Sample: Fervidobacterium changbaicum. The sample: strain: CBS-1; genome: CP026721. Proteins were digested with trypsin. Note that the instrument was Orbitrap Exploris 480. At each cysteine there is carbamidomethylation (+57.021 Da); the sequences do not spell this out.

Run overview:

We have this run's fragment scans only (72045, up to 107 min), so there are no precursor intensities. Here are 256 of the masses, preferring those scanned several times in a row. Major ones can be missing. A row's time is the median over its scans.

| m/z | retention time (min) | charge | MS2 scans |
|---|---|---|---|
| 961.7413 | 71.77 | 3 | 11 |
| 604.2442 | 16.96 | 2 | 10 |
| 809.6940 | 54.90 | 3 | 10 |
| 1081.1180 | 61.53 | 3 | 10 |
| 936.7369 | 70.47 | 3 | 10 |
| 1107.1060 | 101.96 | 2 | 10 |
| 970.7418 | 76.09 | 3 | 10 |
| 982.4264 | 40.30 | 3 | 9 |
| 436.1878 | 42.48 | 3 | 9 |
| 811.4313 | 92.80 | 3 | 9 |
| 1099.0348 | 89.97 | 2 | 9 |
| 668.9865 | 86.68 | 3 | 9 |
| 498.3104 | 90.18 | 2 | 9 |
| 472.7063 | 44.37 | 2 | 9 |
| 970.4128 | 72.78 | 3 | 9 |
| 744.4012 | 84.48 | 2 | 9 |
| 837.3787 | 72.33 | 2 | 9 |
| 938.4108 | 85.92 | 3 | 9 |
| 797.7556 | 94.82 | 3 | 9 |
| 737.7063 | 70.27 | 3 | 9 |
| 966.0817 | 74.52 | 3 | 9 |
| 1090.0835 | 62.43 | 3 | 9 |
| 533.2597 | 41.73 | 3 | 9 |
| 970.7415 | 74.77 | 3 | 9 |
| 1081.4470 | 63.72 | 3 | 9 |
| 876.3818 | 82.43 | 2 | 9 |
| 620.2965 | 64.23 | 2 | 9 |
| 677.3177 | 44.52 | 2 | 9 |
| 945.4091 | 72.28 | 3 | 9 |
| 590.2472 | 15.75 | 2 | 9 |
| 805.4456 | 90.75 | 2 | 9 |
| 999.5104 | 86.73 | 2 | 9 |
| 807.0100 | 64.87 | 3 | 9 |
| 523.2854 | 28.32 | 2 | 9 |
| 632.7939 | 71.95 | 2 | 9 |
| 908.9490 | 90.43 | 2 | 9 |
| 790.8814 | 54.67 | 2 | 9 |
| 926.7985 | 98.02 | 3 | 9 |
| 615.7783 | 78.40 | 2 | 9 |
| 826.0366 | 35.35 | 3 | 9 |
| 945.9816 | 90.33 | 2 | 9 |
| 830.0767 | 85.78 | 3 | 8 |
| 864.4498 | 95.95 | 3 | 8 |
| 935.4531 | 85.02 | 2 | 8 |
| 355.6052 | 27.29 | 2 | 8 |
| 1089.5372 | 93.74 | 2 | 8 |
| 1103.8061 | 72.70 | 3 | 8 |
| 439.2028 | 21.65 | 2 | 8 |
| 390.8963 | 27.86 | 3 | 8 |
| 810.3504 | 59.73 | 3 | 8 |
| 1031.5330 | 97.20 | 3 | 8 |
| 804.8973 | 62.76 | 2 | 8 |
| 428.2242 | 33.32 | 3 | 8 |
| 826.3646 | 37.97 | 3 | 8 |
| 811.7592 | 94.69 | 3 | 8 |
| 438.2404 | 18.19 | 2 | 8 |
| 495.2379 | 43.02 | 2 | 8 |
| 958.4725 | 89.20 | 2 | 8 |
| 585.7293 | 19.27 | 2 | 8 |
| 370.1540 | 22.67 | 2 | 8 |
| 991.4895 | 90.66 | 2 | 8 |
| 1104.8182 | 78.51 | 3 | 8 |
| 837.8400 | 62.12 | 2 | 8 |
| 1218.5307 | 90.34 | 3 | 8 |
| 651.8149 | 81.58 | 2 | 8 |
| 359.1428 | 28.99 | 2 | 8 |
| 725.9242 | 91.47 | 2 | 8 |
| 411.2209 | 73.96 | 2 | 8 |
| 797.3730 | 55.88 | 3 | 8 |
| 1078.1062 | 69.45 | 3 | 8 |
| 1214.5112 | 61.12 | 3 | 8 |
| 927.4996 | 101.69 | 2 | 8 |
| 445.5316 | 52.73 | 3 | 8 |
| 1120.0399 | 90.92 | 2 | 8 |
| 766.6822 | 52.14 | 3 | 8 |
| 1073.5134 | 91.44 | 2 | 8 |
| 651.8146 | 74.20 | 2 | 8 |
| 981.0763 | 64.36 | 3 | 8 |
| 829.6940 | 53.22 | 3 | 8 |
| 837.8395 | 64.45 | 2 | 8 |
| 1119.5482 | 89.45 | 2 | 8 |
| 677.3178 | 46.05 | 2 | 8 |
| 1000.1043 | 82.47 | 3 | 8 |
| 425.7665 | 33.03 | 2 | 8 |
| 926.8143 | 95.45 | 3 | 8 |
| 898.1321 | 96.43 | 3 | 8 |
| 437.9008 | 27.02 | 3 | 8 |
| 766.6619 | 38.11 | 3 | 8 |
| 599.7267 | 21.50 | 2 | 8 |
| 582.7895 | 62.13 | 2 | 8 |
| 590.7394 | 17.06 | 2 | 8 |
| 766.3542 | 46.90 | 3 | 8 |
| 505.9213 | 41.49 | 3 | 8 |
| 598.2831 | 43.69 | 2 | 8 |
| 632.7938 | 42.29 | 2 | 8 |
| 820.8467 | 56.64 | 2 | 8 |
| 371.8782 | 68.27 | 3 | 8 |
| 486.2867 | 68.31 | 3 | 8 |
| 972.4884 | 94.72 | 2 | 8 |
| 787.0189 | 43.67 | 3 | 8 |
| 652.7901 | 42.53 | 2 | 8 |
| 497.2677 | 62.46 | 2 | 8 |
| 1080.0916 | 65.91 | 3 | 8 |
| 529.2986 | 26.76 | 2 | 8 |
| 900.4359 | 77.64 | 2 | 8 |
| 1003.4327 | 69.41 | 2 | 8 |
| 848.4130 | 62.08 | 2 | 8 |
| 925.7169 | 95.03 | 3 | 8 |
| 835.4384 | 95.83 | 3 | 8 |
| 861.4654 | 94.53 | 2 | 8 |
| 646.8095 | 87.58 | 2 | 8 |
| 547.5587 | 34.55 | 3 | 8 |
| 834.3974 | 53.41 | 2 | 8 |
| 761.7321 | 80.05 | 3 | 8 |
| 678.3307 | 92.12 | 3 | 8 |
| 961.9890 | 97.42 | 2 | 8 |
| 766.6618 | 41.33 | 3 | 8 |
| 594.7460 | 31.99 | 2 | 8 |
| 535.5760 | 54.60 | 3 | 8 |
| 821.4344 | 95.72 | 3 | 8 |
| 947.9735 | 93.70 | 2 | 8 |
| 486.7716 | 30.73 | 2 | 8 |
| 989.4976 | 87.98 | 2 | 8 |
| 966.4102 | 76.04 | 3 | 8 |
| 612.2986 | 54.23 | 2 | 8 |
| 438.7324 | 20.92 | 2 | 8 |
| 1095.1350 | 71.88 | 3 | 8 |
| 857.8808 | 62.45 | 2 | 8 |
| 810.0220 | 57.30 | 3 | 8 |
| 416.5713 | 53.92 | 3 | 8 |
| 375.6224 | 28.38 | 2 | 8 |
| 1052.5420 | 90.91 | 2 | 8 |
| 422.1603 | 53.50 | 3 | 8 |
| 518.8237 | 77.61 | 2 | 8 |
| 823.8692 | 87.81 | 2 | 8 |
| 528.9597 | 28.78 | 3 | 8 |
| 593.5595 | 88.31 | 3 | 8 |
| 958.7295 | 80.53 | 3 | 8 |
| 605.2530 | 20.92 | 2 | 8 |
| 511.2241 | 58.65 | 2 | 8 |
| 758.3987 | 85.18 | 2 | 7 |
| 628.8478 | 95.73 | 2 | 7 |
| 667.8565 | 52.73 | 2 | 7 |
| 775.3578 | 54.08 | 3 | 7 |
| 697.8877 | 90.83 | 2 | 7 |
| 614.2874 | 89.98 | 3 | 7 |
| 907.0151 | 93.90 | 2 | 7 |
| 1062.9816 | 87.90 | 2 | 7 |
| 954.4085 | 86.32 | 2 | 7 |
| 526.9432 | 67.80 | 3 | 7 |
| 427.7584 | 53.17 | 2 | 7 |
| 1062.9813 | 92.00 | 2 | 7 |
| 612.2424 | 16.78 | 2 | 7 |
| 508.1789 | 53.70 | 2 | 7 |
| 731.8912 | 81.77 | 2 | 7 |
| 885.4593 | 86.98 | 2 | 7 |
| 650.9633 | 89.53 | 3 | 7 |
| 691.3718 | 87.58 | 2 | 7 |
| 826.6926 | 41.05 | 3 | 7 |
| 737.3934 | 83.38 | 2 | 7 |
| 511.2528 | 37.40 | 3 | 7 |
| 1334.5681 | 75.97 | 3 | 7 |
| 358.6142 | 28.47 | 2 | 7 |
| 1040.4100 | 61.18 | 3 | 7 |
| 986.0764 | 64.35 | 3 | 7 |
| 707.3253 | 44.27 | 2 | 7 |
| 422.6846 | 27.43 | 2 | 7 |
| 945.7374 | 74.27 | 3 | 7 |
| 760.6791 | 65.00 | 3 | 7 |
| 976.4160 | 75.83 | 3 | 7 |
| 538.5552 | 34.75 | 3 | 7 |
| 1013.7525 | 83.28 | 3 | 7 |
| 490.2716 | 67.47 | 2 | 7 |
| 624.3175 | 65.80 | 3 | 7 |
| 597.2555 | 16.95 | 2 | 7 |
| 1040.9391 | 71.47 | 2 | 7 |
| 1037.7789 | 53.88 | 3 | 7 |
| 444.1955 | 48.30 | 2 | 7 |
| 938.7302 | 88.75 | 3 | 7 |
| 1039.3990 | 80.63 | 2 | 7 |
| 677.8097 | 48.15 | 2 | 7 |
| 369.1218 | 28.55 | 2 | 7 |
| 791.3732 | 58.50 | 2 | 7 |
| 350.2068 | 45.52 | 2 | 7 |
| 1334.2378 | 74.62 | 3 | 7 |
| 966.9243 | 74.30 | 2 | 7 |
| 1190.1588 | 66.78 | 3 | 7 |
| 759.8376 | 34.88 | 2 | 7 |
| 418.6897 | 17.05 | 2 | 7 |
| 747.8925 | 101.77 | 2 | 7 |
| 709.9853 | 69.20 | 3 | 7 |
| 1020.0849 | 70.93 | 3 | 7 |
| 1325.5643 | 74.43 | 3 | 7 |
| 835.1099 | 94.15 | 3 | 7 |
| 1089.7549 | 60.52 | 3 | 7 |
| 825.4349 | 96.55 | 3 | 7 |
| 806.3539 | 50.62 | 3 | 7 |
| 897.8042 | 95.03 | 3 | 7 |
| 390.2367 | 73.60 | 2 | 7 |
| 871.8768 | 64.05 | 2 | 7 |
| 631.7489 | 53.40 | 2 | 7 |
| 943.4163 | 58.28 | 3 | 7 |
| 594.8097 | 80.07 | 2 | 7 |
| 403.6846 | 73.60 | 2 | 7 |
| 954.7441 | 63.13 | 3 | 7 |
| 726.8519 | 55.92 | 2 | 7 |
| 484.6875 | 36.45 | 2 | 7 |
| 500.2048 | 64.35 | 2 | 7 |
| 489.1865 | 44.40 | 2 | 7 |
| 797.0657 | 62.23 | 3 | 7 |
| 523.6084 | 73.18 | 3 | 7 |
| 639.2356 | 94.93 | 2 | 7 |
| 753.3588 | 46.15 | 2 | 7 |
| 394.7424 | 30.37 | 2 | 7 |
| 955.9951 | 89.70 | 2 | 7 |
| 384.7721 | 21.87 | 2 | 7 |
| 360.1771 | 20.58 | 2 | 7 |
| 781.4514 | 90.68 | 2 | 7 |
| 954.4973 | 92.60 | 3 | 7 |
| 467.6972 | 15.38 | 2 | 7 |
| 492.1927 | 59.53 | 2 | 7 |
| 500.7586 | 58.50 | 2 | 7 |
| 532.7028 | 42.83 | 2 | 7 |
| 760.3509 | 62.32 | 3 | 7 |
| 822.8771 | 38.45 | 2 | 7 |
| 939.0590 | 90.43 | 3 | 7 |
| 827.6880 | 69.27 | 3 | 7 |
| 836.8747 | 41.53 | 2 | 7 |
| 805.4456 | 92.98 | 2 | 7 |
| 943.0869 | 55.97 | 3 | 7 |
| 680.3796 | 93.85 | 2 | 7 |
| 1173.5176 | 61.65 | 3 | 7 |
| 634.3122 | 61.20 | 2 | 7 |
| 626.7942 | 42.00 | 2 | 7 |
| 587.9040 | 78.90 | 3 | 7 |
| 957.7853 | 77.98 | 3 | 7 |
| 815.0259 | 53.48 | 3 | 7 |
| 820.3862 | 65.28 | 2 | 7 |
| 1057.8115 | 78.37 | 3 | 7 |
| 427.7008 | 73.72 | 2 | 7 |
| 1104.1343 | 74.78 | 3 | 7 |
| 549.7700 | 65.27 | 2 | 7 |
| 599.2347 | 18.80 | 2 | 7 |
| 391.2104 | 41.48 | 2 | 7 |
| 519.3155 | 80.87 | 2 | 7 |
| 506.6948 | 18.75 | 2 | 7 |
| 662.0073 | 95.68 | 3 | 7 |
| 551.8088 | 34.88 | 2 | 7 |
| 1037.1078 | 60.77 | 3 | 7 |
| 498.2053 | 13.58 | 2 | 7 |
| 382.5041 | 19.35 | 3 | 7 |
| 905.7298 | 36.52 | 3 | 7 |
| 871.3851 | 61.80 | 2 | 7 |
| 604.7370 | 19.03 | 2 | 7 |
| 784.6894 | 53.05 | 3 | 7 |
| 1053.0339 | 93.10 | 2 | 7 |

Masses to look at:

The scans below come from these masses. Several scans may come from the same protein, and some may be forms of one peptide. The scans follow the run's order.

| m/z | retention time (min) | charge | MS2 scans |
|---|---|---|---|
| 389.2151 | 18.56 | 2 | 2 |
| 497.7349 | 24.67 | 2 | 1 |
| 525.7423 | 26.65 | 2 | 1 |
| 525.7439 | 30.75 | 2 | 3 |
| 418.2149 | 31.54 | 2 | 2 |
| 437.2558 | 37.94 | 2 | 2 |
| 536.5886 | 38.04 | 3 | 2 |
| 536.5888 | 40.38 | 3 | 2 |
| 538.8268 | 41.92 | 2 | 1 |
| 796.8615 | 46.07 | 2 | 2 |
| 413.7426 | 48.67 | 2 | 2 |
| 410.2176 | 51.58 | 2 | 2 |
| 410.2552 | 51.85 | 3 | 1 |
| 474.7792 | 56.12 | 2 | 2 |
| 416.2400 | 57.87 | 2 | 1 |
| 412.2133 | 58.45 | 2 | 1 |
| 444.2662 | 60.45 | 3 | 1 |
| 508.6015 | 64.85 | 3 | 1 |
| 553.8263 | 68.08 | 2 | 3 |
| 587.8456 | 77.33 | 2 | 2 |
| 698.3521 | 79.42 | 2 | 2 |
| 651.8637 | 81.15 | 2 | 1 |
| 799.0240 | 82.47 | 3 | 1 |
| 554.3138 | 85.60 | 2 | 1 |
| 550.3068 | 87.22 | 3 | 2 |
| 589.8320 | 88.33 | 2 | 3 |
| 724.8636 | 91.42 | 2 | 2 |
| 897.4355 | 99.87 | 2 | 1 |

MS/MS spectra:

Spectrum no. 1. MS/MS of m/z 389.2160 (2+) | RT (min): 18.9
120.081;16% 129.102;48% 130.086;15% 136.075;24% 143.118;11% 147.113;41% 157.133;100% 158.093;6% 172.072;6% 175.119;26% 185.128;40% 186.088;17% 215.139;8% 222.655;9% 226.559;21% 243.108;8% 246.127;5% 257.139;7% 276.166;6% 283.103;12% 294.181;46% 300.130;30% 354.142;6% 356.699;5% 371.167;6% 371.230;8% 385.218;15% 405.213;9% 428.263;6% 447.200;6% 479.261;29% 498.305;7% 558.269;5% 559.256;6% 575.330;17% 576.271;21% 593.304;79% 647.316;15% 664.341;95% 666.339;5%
Call: LANGQFK
Match probability: 0.98
From: Reverse gyrase (rgy, A0ABX5QV74)
Labelled peaks:
- 120.081: imm F
- 129.102: y1-H2O
- 130.086: y1-NH3
- 147.113: y1
- 157.133: a2
- 158.093: internal AN-CO
- 172.072: internal NG
- 185.128: b2
- 186.088: internal AN
- 243.108: internal ANG
- 294.181: y2
- 300.130: internal NGQ
- 371.167: internal ANGQ
- 405.213: y3-NH3
- 447.200: internal NGQF
- 479.261: y4
- 576.271: y5-NH3
- 593.304: y5
- 647.316: y6-NH3
- 664.341: y6

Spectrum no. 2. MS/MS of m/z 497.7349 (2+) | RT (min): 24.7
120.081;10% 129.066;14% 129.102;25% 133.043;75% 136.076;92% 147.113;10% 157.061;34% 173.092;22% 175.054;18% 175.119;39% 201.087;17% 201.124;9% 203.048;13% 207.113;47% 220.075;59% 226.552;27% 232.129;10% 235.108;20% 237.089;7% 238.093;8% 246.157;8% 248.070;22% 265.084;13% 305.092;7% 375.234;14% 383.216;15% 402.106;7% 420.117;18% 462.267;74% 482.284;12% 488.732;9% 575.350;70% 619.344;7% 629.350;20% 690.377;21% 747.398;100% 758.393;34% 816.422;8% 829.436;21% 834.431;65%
Call: CSGDISSIR
Match probability: 0.99
From: Reverse gyrase (rgy, A0ABX5QV74)
Labelled peaks:
- 133.043: a1
- 175.119: y1
- 201.124: internal IS
- 220.075: a2
- 248.070: b2
- 305.092: b3
- 375.234: y3
- 402.106: b4-H2O
- 420.117: b4
- 462.267: y4
- 488.732: prec-H2O++
- 575.350: y5
- 690.377: y6
- 747.398: y7
- 816.422: y8-H2O
- 834.431: y8

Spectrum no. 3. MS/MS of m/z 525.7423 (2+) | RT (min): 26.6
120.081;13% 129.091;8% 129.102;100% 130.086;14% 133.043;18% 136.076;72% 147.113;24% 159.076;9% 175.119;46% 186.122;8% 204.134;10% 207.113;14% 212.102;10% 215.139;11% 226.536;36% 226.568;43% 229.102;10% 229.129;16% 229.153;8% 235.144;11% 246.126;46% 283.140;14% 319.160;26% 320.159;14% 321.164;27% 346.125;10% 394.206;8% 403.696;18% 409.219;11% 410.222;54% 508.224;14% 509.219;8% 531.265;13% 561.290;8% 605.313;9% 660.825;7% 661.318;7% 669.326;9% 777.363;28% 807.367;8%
Call: CLSEEIDGK
Match probability: 0.98
From: Reverse gyrase (rgy, A0ABX5QV74)
Labelled peaks:
- 129.102: y1-H2O
- 130.086: y1-NH3
- 133.043: a1
- 147.113: y1
- 186.122: y2-H2O
- 204.134: y2
- 246.126: a2
- 319.160: y3
- 346.125: internal SEE
- 561.290: y5
- 777.363: y7

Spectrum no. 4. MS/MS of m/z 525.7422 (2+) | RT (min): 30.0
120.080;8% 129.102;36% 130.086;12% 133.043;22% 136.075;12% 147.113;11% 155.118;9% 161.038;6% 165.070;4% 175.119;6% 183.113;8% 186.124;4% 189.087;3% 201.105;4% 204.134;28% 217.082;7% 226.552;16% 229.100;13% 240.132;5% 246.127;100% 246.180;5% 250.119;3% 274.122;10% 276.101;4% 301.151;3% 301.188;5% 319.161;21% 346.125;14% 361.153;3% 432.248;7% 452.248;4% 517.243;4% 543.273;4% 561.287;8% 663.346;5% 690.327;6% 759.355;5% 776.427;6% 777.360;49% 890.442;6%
Same precursor as scan 3, but 3 min later. Recurring here: that scan's y1, y2, y3, y5 and y7.
Call: CLSEEIDGK
Match probability: 0.99
From: Reverse gyrase (rgy, A0ABX5QV74)
Labelled peaks:
- 129.102: y1-H2O
- 130.086: y1-NH3
- 133.043: a1
- 147.113: y1
- 186.124: y2-H2O
- 189.087: internal SE-CO
- 204.134: y2
- 217.082: internal SE
- 246.127: a2
- 274.122: b2
- 301.151: y3-H2O
- 319.161: y3
- 346.125: internal SEE
- 361.153: b3
- 432.248: y4
- 543.273: y5-H2O
- 561.287: y5
- 690.327: y6
- 759.355: y7-H2O
- 777.360: y7
- 890.442: y8

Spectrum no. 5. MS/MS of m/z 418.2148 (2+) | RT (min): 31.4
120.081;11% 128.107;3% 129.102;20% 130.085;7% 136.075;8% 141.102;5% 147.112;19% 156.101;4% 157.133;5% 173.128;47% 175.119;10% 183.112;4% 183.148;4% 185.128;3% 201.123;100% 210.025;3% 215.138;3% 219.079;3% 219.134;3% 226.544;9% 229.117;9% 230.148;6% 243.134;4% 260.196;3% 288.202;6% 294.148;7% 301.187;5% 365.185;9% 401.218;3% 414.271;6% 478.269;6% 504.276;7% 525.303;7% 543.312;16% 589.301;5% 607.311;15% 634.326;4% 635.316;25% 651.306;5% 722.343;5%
Call: DIELAM(ox)K
Match probability: 0.99
From: Reverse gyrase (rgy, A0ABX5QV74)
Labelled peaks:
- 129.102: y1-H2O
- 130.085: y1-NH3
- 147.112: y1
- 157.133: internal LA-CO
- 185.128: internal LA
- 201.123: a2
- 215.138: internal IE-CO
- 219.079: internal AM(ox)
- 229.117: b2
- 230.148: y2-CH4SO
- 243.134: internal IE
- 294.148: y2
- 301.187: y3-CH4SO
- 365.185: y3
- 414.271: y4-CH4SO
- 478.269: y4
- 543.312: y5-CH4SO
- 589.301: y5-H2O
- 607.311: y5

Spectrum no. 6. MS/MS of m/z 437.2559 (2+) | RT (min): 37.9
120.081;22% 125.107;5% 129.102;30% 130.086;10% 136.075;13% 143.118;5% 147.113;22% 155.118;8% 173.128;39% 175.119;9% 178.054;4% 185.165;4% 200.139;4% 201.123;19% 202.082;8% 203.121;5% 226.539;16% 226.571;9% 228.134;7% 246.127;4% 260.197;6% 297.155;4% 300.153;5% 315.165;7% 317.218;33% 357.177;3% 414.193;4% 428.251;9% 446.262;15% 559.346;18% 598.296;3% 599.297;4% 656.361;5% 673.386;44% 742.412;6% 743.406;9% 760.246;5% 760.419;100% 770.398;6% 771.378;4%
Call: LSNLEGLK
Match probability: 0.99
From: Reverse gyrase (rgy, A0ABX5QV74)
Labelled peaks:
- 129.102: y1-H2O
- 130.086: y1-NH3
- 147.113: y1
- 173.128: a2
- 200.139: internal NL-CO
- 201.123: b2
- 202.082: internal SN
- 228.134: internal NL
- 260.197: y2
- 297.155: b3-H2O
- 300.153: internal LEG
- 315.165: b3
- 317.218: y3
- 357.177: internal NLE
- 428.251: b4
- 446.262: y4
- 559.346: y5
- 656.361: y6-NH3
- 673.386: y6
- 742.412: y7-H2O
- 760.419: y7

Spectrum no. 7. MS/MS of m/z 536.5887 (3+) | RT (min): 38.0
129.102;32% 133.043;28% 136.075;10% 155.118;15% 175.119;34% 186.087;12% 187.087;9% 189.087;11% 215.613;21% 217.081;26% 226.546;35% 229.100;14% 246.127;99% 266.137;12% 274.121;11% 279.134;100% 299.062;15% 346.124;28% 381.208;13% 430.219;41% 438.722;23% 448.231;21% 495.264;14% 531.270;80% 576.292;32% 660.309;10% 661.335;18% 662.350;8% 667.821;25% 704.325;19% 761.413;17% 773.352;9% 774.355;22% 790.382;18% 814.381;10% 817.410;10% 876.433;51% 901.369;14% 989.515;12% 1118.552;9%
Compared with scan 3, this peptide measures about 557.27 Da heavier. Shifted by that mass: scan 3's y2 to 761.413 (y7 here), y3 to 876.433 (y8 here), y5 to 1118.552 (y10 here).
Call: CLSEEIDGKGALCR
Match probability: 0.99
From: Reverse gyrase (rgy, A0ABX5QV74)
Labelled peaks:
- 133.043: a1
- 175.119: y1
- 246.127: a2
- 274.121: b2
- 346.124: internal SEE
- 381.208: y7++
- 430.219: y3-H2O
- 438.722: y8++
- 448.231: y3
- 495.264: y9++
- 576.292: y5
- 667.821: y12++
- 761.413: y7
- 876.433: y8
- 989.515: y9
- 1118.552: y10

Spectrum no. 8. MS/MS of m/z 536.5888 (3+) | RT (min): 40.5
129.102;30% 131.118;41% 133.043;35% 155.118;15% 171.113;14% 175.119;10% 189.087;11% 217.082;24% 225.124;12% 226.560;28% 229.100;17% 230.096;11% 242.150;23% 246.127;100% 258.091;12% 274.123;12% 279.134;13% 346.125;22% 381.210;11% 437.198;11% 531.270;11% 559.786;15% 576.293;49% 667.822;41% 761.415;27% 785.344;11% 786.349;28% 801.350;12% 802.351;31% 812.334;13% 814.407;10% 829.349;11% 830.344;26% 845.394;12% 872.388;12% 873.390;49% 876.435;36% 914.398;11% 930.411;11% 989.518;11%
The same precursor as scan 7, but 3 min later. The peaks in common include that scan's b2, y1, y5, y7, y7++, y8, y9 and y12++.
Call: CLSEEIDGKGALCR
Match probability: 0.99
From: Reverse gyrase (rgy, A0ABX5QV74)
Labelled peaks:
- 133.043: a1
- 175.119: y1
- 189.087: internal SE-CO
- 217.082: internal SE
- 242.150: internal GAL
- 246.127: a2
- 274.123: b2
- 346.125: internal SEE
- 381.210: y7++
- 559.786: y10++
- 576.293: y5
- 667.822: y12++
- 761.415: y7
- 829.349: b7-H2O
- 876.435: y8
- 989.518: y9

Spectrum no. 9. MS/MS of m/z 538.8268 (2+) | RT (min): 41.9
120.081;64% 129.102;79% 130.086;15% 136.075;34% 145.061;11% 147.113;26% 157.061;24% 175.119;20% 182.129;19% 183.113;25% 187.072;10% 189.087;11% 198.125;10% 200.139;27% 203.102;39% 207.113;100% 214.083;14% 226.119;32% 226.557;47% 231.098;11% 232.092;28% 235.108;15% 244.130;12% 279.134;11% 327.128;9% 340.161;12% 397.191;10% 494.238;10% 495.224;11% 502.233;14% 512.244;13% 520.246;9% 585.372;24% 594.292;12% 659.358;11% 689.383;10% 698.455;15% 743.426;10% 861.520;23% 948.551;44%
Call: KSYIVLPTR
Match probability: 0.99
From: Reverse gyrase (rgy, A0ABX5QV74)
Labelled peaks:
- 136.075: imm Y
- 175.119: y1
- 198.125: b2-H2O
- 585.372: y5
- 698.455: y6
- 861.520: y7
- 948.551: y8

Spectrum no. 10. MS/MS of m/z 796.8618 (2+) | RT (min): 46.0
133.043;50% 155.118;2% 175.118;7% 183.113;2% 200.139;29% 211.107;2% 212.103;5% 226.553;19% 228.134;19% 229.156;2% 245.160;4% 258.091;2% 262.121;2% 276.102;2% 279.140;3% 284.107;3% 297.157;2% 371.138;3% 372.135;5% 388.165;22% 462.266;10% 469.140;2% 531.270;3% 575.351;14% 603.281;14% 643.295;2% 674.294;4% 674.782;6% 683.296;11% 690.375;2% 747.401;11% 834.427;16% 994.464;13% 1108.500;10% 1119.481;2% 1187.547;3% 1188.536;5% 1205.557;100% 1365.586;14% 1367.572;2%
Compared with scan 2, the neutral mass is about 598.25 Da heavier. Recurring here: scan 2's y1, y4, y5, y6, y7 and y8.
Call: NLCPNCSGDISSIR
Match probability: 0.99
From: Reverse gyrase (rgy, A0ABX5QV74)
Labelled peaks:
- 133.043: imm C(cam)
- 175.118: y1
- 200.139: a2
- 211.107: b2-NH3
- 212.103: internal PN
- 228.134: b2
- 258.091: internal CP
- 371.138: b3-NH3
- 372.135: internal CPN
- 388.165: b3
- 462.266: y4
- 575.351: y5
- 603.281: y11++
- 674.294: y12-H2O++
- 674.782: y12-NH3++
- 683.296: y12++
- 690.375: y6
- 747.401: y7
- 834.427: y8
- 994.464: y9
- 1108.500: y10
- 1187.547: y11-H2O
- 1188.536: y11-NH3
- 1205.557: y11
- 1365.586: y12

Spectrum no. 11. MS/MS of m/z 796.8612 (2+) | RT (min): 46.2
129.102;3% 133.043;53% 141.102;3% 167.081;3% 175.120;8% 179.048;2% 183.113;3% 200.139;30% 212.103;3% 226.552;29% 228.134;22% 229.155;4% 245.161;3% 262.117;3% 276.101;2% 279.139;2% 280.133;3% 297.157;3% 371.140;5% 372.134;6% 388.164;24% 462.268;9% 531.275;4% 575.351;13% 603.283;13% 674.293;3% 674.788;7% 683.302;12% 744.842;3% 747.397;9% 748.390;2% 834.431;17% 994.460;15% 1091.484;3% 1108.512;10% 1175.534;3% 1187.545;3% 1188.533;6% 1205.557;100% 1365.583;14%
The same precursor as scan 10 and at about the same time. Shared peaks include scan 10's y7, y8, y9, y10, y11, y11++, y12 and y12++.
Call: NLCPNCSGDISSIR
Match probability: 0.99
From: Reverse gyrase (rgy, A0ABX5QV74)
Labelled peaks:
- 133.043: imm C(cam)
- 175.120: y1
- 200.139: a2
- 212.103: internal PN
- 228.134: b2
- 371.140: b3-NH3
- 372.134: internal CPN
- 388.164: b3
- 462.268: y4
- 575.351: y5
- 603.283: y11++
- 674.293: y12-H2O++
- 674.788: y12-NH3++
- 683.302: y12++
- 747.397: y7
- 834.431: y8
- 994.460: y9
- 1091.484: y10-NH3
- 1108.512: y10
- 1187.545: y11-H2O
- 1188.533: y11-NH3
- 1205.557: y11
- 1365.583: y12

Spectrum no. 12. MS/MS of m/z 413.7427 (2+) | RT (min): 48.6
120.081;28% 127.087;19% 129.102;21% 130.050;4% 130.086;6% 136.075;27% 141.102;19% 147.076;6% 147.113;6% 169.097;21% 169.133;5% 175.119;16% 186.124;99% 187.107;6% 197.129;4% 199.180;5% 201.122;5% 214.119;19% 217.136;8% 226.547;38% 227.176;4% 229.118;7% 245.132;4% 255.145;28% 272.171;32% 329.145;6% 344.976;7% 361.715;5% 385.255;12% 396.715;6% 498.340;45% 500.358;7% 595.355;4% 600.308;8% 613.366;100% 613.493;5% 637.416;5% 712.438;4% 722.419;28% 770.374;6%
Call: NVDLIPR
Match probability: 0.99
From: Reverse gyrase (rgy, A0ABX5QV74)
Labelled peaks:
- 175.119: y1
- 186.124: a2
- 199.180: internal LI-CO
- 201.122: internal DL-CO
- 214.119: b2
- 227.176: internal LI
- 229.118: internal DL
- 255.145: y2-NH3
- 272.171: y2
- 329.145: b3
- 385.255: y3
- 498.340: y4
- 595.355: y5-H2O
- 613.366: y5
- 712.438: y6

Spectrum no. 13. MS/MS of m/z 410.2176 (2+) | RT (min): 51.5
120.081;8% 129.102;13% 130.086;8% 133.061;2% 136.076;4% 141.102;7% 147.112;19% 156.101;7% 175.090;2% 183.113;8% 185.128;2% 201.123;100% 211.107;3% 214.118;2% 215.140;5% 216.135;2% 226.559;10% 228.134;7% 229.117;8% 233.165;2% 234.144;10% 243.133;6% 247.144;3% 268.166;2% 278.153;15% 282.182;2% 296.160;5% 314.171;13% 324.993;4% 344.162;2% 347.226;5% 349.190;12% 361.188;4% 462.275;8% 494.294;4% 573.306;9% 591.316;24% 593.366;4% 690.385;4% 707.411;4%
Against scan 5, this peptide measures about 15.99 Da lighter. Shared peaks include that scan's b2 and y1. Shifted by that mass: scan 5's y2 to 278.153, y3 to 349.190, y4 to 462.275, y5 to 591.316.
Call: DIELAMK
Match probability: 0.99
From: Reverse gyrase (rgy, A0ABX5QV74)
Labelled peaks:
- 129.102: y1-H2O
- 130.086: y1-NH3
- 147.112: y1
- 185.128: internal LA
- 201.123: a2
- 211.107: b2-H2O
- 215.140: internal IE-CO
- 229.117: b2
- 243.133: internal IE
- 278.153: y2
- 296.160: y5++
- 314.171: internal ELA
- 349.190: y3
- 462.275: y4
- 573.306: y5-H2O
- 591.316: y5

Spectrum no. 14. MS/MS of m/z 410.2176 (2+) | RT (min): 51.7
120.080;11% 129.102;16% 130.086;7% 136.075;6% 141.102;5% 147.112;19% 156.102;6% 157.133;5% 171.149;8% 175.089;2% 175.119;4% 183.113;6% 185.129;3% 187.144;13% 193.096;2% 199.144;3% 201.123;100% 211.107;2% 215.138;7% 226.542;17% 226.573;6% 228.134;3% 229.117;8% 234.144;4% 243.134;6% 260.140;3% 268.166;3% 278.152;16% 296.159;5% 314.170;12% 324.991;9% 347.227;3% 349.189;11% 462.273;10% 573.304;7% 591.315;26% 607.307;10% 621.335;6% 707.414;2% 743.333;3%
The same precursor as scan 13 and at about the same time. Recurring here: scan 13's b2, y1, y2, y3, y4, y5 and y5++.
Call: DIELAMK
Match probability: 0.98
From: Reverse gyrase (rgy, A0ABX5QV74)
Labelled peaks:
- 129.102: y1-H2O
- 130.086: y1-NH3
- 147.112: y1
- 157.133: internal LA-CO
- 185.129: internal LA
- 201.123: a2
- 211.107: b2-H2O
- 215.138: internal IE-CO
- 229.117: b2
- 243.134: internal IE
- 260.140: y2-H2O
- 278.152: y2
- 296.159: y5++
- 314.170: internal ELA
- 349.189: y3
- 462.273: y4
- 573.304: y5-H2O
- 591.315: y5

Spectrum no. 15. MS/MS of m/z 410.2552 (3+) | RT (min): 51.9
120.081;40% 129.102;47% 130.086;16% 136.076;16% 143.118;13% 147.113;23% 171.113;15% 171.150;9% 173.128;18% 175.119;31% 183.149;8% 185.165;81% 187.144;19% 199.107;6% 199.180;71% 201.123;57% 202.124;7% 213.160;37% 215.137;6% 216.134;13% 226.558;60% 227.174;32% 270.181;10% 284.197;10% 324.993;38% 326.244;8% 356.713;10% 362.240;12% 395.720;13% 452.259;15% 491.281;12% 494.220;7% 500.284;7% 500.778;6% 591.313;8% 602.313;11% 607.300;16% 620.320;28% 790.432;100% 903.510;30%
Call: LLVIGIEESKK
Match probability: 0.99
From: Reverse gyrase (rgy, A0ABX5QV74)
Labelled peaks:
- 129.102: y1-H2O
- 130.086: y1-NH3
- 147.113: y1
- 199.180: a2
- 227.174: b2
- 270.181: internal VIG
- 284.197: internal IGI
- 326.244: b3
- 362.240: y3
- 395.720: y7++
- 452.259: y8++
- 491.281: y4
- 602.313: y5-H2O
- 620.320: y5
- 790.432: y7
- 903.510: y8

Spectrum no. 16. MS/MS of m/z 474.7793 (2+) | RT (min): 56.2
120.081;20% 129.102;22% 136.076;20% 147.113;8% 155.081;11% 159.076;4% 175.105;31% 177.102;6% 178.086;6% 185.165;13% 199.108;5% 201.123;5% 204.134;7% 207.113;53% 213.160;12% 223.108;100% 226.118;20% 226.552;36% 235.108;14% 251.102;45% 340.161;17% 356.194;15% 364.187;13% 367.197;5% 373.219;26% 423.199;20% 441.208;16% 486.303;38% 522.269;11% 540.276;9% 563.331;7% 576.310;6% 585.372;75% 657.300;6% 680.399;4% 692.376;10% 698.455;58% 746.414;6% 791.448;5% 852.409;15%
Call: SYIVLPTR
Match probability: 0.98
From: Reverse gyrase (rgy, A0ABX5QV74)
Labelled peaks:
- 136.076: imm Y
- 185.165: internal IV-CO
- 199.108: internal PT
- 213.160: internal IV
- 223.108: a2
- 251.102: b2
- 356.194: y3-NH3
- 364.187: b3
- 373.219: y3
- 486.303: y4
- 585.372: y5
- 698.455: y6

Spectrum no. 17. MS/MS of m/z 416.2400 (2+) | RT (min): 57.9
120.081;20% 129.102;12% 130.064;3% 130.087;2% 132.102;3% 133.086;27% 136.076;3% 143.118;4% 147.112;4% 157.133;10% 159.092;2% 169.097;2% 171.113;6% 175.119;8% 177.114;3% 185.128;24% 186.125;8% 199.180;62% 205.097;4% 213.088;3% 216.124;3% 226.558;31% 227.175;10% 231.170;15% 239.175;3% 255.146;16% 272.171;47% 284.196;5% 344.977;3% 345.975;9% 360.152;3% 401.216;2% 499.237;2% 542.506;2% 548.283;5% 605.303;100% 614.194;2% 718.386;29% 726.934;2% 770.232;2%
Call: LLGFEPR
Match probability: 0.99
From: Reverse gyrase (rgy, A0ABX5QV74)
Labelled peaks:
- 120.081: imm F
- 143.118: internal LG-CO
- 171.113: internal LG
- 175.119: y1
- 199.180: a2
- 205.097: internal GF
- 227.175: b2
- 255.146: y2-NH3
- 272.171: y2
- 284.196: b3
- 401.216: y3
- 548.283: y4
- 605.303: y5
- 718.386: y6

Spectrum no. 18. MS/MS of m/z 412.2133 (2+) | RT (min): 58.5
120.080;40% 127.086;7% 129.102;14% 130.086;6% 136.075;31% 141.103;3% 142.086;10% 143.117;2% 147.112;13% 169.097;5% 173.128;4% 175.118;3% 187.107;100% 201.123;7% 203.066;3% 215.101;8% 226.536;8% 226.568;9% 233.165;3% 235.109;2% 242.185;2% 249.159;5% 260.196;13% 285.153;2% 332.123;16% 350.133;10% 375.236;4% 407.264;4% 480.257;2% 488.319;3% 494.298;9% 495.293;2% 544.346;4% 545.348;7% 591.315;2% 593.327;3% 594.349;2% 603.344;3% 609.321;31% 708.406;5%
Call: DVDSFLK
Match probability: 0.99
From: Reverse gyrase (rgy, A0ABX5QV74)
Labelled peaks:
- 120.080: imm F
- 129.102: y1-H2O
- 130.086: y1-NH3
- 147.112: y1
- 187.107: a2
- 203.066: internal DS
- 215.101: b2
- 235.109: internal SF
- 242.185: y2-H2O
- 260.196: y2
- 332.123: internal DSF-H2O
- 350.133: internal DSF
- 407.264: y3
- 494.298: y4
- 591.315: y5-H2O
- 609.321: y5

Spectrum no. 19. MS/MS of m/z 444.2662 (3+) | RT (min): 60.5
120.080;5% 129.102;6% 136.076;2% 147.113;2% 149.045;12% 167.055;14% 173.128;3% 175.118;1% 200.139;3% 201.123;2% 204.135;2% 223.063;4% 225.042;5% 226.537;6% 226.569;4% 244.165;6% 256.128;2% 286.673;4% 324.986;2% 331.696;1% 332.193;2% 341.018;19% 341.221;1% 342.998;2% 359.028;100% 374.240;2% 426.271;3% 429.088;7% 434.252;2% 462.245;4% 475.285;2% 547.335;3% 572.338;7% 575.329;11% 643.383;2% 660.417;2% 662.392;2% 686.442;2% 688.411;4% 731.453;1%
Call: RSFALLAPTGIGK
Match probability: 0.99
From: Reverse gyrase (rgy, A0ABX5QV74)
Labelled peaks:
- 120.080: imm F
- 129.102: y1-H2O
- 147.113: y1
- 204.135: y2
- 286.673: y6++
- 374.240: y4
- 426.271: y9-H2O++
- 434.252: a4
- 462.245: b4
- 475.285: y5
- 547.335: a5
- 572.338: y6
- 575.329: b5
- 643.383: y7
- 660.417: a6
- 688.411: b6

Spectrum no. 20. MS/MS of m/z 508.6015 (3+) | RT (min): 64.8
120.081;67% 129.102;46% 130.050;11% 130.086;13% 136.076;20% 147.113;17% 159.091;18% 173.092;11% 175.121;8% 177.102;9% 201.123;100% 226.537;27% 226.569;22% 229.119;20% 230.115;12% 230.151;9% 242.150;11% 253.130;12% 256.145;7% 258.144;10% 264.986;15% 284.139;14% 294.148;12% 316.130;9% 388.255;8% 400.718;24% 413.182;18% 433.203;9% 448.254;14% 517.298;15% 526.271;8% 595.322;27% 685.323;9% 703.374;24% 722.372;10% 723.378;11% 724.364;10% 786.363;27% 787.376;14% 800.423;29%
Call: KYVGFEPWELQK
Match probability: 0.99
From: Reverse gyrase (rgy, A0ABX5QV74)
Labelled peaks:
- 120.081: imm F
- 129.102: y1-H2O
- 130.086: y1-NH3
- 136.076: imm Y
- 147.113: y1
- 159.091: imm W
- 258.144: y2-NH3
- 388.255: y3
- 400.718: y6++
- 413.182: internal EPW
- 433.203: internal VGFE
- 448.254: b4
- 517.298: y4
- 595.322: b5
- 703.374: y5
- 724.364: b6
- 800.423: y6

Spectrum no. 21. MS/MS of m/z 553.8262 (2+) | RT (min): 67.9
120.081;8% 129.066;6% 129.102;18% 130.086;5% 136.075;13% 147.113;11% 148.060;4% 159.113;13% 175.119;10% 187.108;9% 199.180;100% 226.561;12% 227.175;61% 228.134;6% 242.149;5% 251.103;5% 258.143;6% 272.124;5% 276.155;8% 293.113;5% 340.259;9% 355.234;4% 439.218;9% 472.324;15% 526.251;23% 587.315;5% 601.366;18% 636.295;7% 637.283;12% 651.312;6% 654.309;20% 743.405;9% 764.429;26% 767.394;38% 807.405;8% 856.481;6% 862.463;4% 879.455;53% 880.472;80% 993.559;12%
Call: LLLLQSYEK
Match probability: 0.99
From: Reverse gyrase (rgy, A0ABX5QV74)
Labelled peaks:
- 129.102: y1-H2O
- 130.086: y1-NH3
- 136.075: imm Y
- 147.113: y1
- 199.180: a2
- 227.175: b2
- 242.149: internal LQ
- 251.103: internal SY
- 258.143: y2-H2O
- 276.155: y2
- 293.113: internal YE
- 340.259: b3
- 355.234: internal LLQ
- 439.218: y3
- 526.251: y4
- 636.295: y5-H2O
- 637.283: y5-NH3
- 654.309: y5
- 767.394: y6
- 862.463: y7-H2O
- 880.472: y7
- 993.559: y8

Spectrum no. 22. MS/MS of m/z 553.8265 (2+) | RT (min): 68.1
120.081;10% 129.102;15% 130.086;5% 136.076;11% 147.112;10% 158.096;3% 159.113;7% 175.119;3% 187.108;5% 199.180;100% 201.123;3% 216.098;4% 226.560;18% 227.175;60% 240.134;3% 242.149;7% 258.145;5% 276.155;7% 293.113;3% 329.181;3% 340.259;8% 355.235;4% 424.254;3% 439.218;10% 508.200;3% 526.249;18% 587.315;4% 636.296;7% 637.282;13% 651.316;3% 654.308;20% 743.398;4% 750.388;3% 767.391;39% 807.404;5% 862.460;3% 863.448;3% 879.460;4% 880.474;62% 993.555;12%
Same precursor as scan 21 and at about the same time. Shared peaks include scan 21's y1, y2, y3, y4, y5, y6, y7 and y8.
Call: LLLLQSYEK
Match probability: 0.99
From: Reverse gyrase (rgy, A0ABX5QV74)
Labelled peaks:
- 129.102: y1-H2O
- 130.086: y1-NH3
- 136.076: imm Y
- 147.112: y1
- 199.180: a2
- 216.098: internal QS
- 227.175: b2
- 242.149: internal LQ
- 258.145: y2-H2O
- 276.155: y2
- 293.113: internal YE
- 329.181: internal LQS
- 340.259: b3
- 355.235: internal LLQ
- 439.218: y3
- 508.200: internal QSYE
- 526.249: y4
- 636.296: y5-H2O
- 637.282: y5-NH3
- 654.308: y5
- 767.391: y6
- 862.460: y7-H2O
- 863.448: y7-NH3
- 880.474: y7
- 993.555: y8

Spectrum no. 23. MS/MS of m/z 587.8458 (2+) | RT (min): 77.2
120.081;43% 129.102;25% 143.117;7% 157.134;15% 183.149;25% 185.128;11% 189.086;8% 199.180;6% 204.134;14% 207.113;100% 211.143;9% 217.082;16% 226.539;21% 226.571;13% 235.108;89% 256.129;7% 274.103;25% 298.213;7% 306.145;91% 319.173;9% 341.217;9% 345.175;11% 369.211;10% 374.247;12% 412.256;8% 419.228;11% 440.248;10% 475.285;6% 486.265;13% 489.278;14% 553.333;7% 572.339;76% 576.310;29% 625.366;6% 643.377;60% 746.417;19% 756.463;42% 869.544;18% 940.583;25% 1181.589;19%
Against scan 19, this peptide measures about 156.10 Da lighter. Shared peaks include that scan's y2, y5, y6 and y7. Shifted by that mass: that scan's b4 to 306.145 (b3 here), b5 to 419.228 (b4 here).
Call: SFALLAPTGIGK
Match probability: 0.99
From: Reverse gyrase (rgy, A0ABX5QV74)
Labelled peaks:
- 120.081: imm F
- 129.102: y1-H2O
- 157.134: internal AL-CO
- 185.128: internal AL
- 204.134: y2
- 207.113: a2
- 235.108: b2
- 256.129: internal PTG
- 298.213: internal ALL
- 306.145: b3
- 369.211: internal PTGI
- 419.228: b4
- 475.285: y5
- 572.339: y6
- 625.366: y7-H2O
- 643.377: y7
- 756.463: y8
- 869.544: y9
- 940.583: y10

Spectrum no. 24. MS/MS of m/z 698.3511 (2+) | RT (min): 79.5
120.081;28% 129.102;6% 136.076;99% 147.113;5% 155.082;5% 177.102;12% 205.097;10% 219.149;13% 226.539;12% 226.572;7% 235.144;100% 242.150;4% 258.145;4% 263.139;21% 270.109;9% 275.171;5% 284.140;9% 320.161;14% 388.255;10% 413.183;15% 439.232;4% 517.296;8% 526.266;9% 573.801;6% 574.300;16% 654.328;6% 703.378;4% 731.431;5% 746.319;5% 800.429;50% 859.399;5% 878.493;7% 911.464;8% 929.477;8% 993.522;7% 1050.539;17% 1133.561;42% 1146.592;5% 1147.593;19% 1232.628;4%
Relative to scan 20, this peptide measures about 128.10 Da lighter. The peaks in common include that scan's y1, y3, y4, y5 and y6. Moved by the same mass: scan 20's b4 to 320.161 (b3 here).
Call: YVGFEPWELQK
Match probability: 0.99
From: Reverse gyrase (rgy, A0ABX5QV74)
Labelled peaks:
- 120.081: imm F
- 129.102: y1-H2O
- 136.076: imm Y
- 147.113: y1
- 177.102: internal GF-CO
- 205.097: internal GF
- 235.144: a2
- 242.150: internal LQ
- 258.145: y2-NH3
- 263.139: b2
- 275.171: y2
- 284.140: internal PW
- 320.161: b3
- 388.255: y3
- 413.183: internal EPW
- 517.296: y4
- 526.266: internal PWEL
- 654.328: internal PWELQ
- 703.378: y5
- 800.429: y6
- 911.464: y7-H2O
- 929.477: y7
- 1133.561: y9
- 1232.628: y10

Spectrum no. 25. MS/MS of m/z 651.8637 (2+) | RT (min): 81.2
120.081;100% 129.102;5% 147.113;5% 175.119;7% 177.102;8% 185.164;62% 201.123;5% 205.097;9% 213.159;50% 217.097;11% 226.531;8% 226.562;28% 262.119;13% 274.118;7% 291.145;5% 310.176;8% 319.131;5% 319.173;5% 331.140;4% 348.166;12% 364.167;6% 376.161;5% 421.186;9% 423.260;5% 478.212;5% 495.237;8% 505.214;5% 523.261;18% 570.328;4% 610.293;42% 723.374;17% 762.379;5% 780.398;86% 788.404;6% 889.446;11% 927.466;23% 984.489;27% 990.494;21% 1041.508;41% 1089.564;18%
Call: VLVTTSMFLYK via the M+1 peak
Match probability: 0.99
From: Reverse gyrase (rgy, A0ABX5QV74)
Labelled peaks:
- 120.081: imm F
- 129.102: y1-H2O
- 147.113: y1
- 185.164: a2
- 201.123: internal VT
- 213.159: b2
- 310.176: y2
- 423.260: y3
- 570.328: y4
- 788.404: y6
- 889.446: y7
- 990.494: y8
- 1089.564: y9

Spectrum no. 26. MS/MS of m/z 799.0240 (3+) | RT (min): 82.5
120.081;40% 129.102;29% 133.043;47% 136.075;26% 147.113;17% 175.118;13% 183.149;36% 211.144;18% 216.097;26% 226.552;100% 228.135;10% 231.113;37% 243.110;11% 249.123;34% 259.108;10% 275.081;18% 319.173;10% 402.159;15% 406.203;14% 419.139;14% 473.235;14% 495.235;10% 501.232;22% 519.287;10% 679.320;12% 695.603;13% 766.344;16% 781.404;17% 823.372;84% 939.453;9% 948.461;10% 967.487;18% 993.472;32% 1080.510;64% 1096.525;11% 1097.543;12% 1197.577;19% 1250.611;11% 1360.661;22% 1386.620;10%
Call: EFCNLNQEYTEWEETFKK
Match probability: 0.90
From: Reverse gyrase (rgy, A0ABX5QV74)
Labelled peaks:
- 120.081: imm F
- 129.102: y1-H2O
- 133.043: imm C(cam)
- 136.075: imm Y
- 147.113: y1
- 249.123: a2
- 259.108: b2-H2O
- 419.139: b3-H2O
- 781.404: y6
- 967.487: y7
- 1096.525: y8
- 1197.577: y9

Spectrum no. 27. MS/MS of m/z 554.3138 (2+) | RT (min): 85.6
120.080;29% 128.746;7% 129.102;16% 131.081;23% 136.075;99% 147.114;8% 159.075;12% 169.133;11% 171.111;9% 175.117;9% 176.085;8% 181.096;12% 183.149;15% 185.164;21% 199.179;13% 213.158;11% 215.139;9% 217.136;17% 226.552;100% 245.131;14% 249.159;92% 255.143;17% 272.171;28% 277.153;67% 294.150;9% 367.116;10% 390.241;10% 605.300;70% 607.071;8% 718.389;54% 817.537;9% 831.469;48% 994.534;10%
Against scan 17, this peptide measures about 276.15 Da heavier. Recurring here: that scan's y1, y2, y5 and y6.
Call: LYLLGFEPR
Match probability: 0.99
From: Reverse gyrase (rgy, A0ABX5QV74)
Labelled peaks:
- 120.080: imm F
- 136.075: imm Y
- 171.111: internal LG
- 175.117: y1
- 249.159: a2
- 255.143: y2-NH3
- 272.171: y2
- 277.153: b2
- 294.150: y5-H2O++
- 390.241: b3
- 605.300: y5
- 718.389: y6
- 831.469: y7
- 994.534: y8

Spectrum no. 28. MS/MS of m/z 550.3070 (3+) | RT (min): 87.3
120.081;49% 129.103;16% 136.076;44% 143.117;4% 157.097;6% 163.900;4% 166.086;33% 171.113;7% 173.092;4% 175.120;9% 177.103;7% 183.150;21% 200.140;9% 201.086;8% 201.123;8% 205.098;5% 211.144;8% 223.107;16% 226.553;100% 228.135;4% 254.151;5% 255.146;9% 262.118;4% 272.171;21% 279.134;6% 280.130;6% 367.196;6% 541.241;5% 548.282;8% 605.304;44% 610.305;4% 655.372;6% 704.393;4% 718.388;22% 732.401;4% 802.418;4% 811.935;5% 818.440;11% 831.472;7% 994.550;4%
Compared with scan 27, this peptide measures about 541.29 Da heavier. The peaks in common include that scan's y1, y2, y5, y6 and y7. Shifted by that mass: scan 27's b2 to 818.440 (b7 here).
Call: NIDKALYLLGFEPR
Match probability: 0.99
From: Reverse gyrase (rgy, A0ABX5QV74)
Labelled peaks:
- 120.081: imm F
- 136.076: imm Y
- 143.117: internal LG-CO
- 171.113: internal LG
- 175.120: y1
- 177.103: internal GF-CO
- 200.140: a2
- 205.098: internal GF
- 228.135: b2
- 255.146: y2-NH3
- 272.171: y2
- 548.282: y4
- 605.304: y5
- 655.372: b6
- 718.388: y6
- 818.440: b7
- 831.472: y7

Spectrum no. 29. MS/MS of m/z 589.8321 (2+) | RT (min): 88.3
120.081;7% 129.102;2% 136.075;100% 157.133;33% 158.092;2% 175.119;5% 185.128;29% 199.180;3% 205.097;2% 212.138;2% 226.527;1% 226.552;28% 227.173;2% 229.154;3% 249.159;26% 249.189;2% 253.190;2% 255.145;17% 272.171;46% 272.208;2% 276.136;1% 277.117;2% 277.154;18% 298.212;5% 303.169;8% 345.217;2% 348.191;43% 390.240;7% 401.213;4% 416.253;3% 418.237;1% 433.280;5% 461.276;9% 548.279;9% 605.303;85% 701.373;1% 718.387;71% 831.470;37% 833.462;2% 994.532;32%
Against scan 27, the neutral mass is about 71.04 Da heavier. Recurring here: that scan's y1, y2, y5, y6, y7 and y8. Moved by the same mass: scan 27's b2 to 348.191 (b3 here), b3 to 461.276 (b4 here).
Call: ALYLLGFEPR
Match probability: 0.99
From: Reverse gyrase (rgy, A0ABX5QV74)
Labelled peaks:
- 120.081: imm F
- 136.075: imm Y
- 157.133: a2
- 158.092: y1-NH3
- 175.119: y1
- 185.128: b2
- 199.180: internal LL-CO
- 205.097: internal GF
- 227.173: internal LL
- 249.159: internal LY-CO
- 255.145: y2-NH3
- 272.171: y2
- 277.117: internal FE
- 277.154: internal LY
- 348.191: b3
- 390.240: internal LYL
- 401.213: y3
- 433.280: a4
- 461.276: b4
- 548.279: y4
- 605.303: y5
- 718.387: y6
- 831.470: y7
- 994.532: y8

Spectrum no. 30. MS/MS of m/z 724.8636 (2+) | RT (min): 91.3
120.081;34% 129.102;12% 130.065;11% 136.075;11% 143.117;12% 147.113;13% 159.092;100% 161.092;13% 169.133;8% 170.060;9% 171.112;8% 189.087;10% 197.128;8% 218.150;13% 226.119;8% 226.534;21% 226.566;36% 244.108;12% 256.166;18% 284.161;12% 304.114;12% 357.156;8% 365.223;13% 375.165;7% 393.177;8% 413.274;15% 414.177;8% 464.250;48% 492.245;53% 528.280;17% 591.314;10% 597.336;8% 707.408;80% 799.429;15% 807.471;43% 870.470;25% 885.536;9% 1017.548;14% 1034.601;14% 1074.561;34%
Call: TSWGFASAIYFAK
Match probability: 0.99
From: Reverse gyrase (rgy, A0ABX5QV74)
Labelled peaks:
- 120.081: imm F
- 129.102: y1-H2O
- 136.075: imm Y
- 147.113: y1
- 159.092: imm W
- 161.092: a2
- 189.087: b2
- 218.150: y2
- 244.108: internal WG
- 357.156: b3-H2O
- 375.165: b3
- 414.177: b4-H2O
- 528.280: y4
- 799.429: y7
- 870.470: y8
- 1017.548: y9
- 1074.561: y10

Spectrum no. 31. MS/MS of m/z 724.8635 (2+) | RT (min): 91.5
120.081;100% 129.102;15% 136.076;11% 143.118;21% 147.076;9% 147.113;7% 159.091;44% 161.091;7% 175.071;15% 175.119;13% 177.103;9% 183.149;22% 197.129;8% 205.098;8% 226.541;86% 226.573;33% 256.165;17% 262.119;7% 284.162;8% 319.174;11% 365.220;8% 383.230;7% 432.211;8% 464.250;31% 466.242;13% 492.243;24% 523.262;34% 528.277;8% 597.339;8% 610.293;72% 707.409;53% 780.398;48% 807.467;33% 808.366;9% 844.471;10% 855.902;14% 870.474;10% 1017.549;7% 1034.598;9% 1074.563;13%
Same precursor as scan 30 and at about the same time. Shared peaks include that scan's y1, y4, y8, y9 and y10.
Call: TSWGFASAIYFAK
Match probability: 0.99
From: Reverse gyrase (rgy, A0ABX5QV74)
Labelled peaks:
- 120.081: imm F
- 129.102: y1-H2O
- 136.076: imm Y
- 147.113: y1
- 159.091: imm W
- 161.091: a2
- 365.220: y3
- 528.277: y4
- 808.366: b8
- 870.474: y8
- 1017.549: y9
- 1074.563: y10

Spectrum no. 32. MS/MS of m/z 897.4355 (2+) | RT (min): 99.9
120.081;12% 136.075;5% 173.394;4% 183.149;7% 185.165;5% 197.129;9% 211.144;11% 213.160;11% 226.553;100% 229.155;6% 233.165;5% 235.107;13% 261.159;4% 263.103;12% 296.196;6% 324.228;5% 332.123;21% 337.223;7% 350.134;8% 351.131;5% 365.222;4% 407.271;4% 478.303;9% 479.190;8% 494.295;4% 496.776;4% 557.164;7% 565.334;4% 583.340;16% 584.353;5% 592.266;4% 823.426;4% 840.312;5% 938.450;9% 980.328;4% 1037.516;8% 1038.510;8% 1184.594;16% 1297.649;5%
Call: DFSFIFVDDVDSFLK
Match probability: 0.99
From: Reverse gyrase (rgy, A0ABX5QV74)
Labelled peaks:
- 120.081: imm F
- 235.107: a2
- 263.103: b2
- 332.123: b3-H2O
- 350.134: b3
- 407.271: y3
- 479.190: b4-H2O
- 494.295: y4
- 592.266: b5-H2O
- 823.426: y7
- 938.450: y8
- 1037.516: y9
- 1184.594: y10
- 1297.649: y11

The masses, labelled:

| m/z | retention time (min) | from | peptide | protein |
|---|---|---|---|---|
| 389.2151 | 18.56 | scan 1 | LANGQFK | rgy |
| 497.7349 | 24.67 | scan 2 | CSGDISSIR | rgy |
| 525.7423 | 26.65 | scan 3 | CLSEEIDGK | rgy |
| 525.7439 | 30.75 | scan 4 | CLSEEIDGK | rgy |
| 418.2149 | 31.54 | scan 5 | DIELAM(ox)K | rgy |
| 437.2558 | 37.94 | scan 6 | LSNLEGLK | rgy |
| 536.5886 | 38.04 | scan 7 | CLSEEIDGKGALCR | rgy |
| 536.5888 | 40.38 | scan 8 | CLSEEIDGKGALCR | rgy |
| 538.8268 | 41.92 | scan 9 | KSYIVLPTR | rgy |
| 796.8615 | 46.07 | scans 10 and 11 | NLCPNCSGDISSIR | rgy |
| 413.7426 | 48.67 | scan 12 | NVDLIPR | rgy |
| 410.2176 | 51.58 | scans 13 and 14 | DIELAMK | rgy |
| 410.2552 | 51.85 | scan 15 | LLVIGIEESKK | rgy |
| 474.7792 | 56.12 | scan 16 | SYIVLPTR | rgy |
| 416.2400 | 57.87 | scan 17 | LLGFEPR | rgy |
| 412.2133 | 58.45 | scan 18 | DVDSFLK | rgy |
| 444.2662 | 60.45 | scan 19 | RSFALLAPTGIGK | rgy |
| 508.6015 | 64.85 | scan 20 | KYVGFEPWELQK | rgy |
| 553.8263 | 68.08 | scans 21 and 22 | LLLLQSYEK | rgy |
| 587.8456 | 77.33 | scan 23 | SFALLAPTGIGK | rgy |
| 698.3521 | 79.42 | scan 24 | YVGFEPWELQK | rgy |
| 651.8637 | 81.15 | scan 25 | VLVTTSMFLYK via the M+1 peak | rgy |
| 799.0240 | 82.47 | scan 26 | EFCNLNQEYTEWEETFKK | rgy |
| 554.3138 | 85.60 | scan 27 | LYLLGFEPR | rgy |
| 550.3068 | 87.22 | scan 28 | NIDKALYLLGFEPR | rgy |
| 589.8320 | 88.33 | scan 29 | ALYLLGFEPR | rgy |
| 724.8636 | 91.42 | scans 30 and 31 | TSWGFASAIYFAK | rgy |
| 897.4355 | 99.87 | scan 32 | DFSFIFVDDVDSFLK | rgy |

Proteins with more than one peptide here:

- Scans 1, 2, 3, 4, 5, 6, 7, 8, 9, 10, 11, 12, 13, 14, 15, 16, 17, 18, 19, 20, 21, 22, 23, 24, 25, 26, 27, 28, 29, 30, 31 and 32: 25 peptides of Reverse gyrase (rgy, A0ABX5QV74). These scans cover residues 11-24, 34-84, 94-119, 123-140, 150-160, 169-208 and 212-232 of its 1140 residues.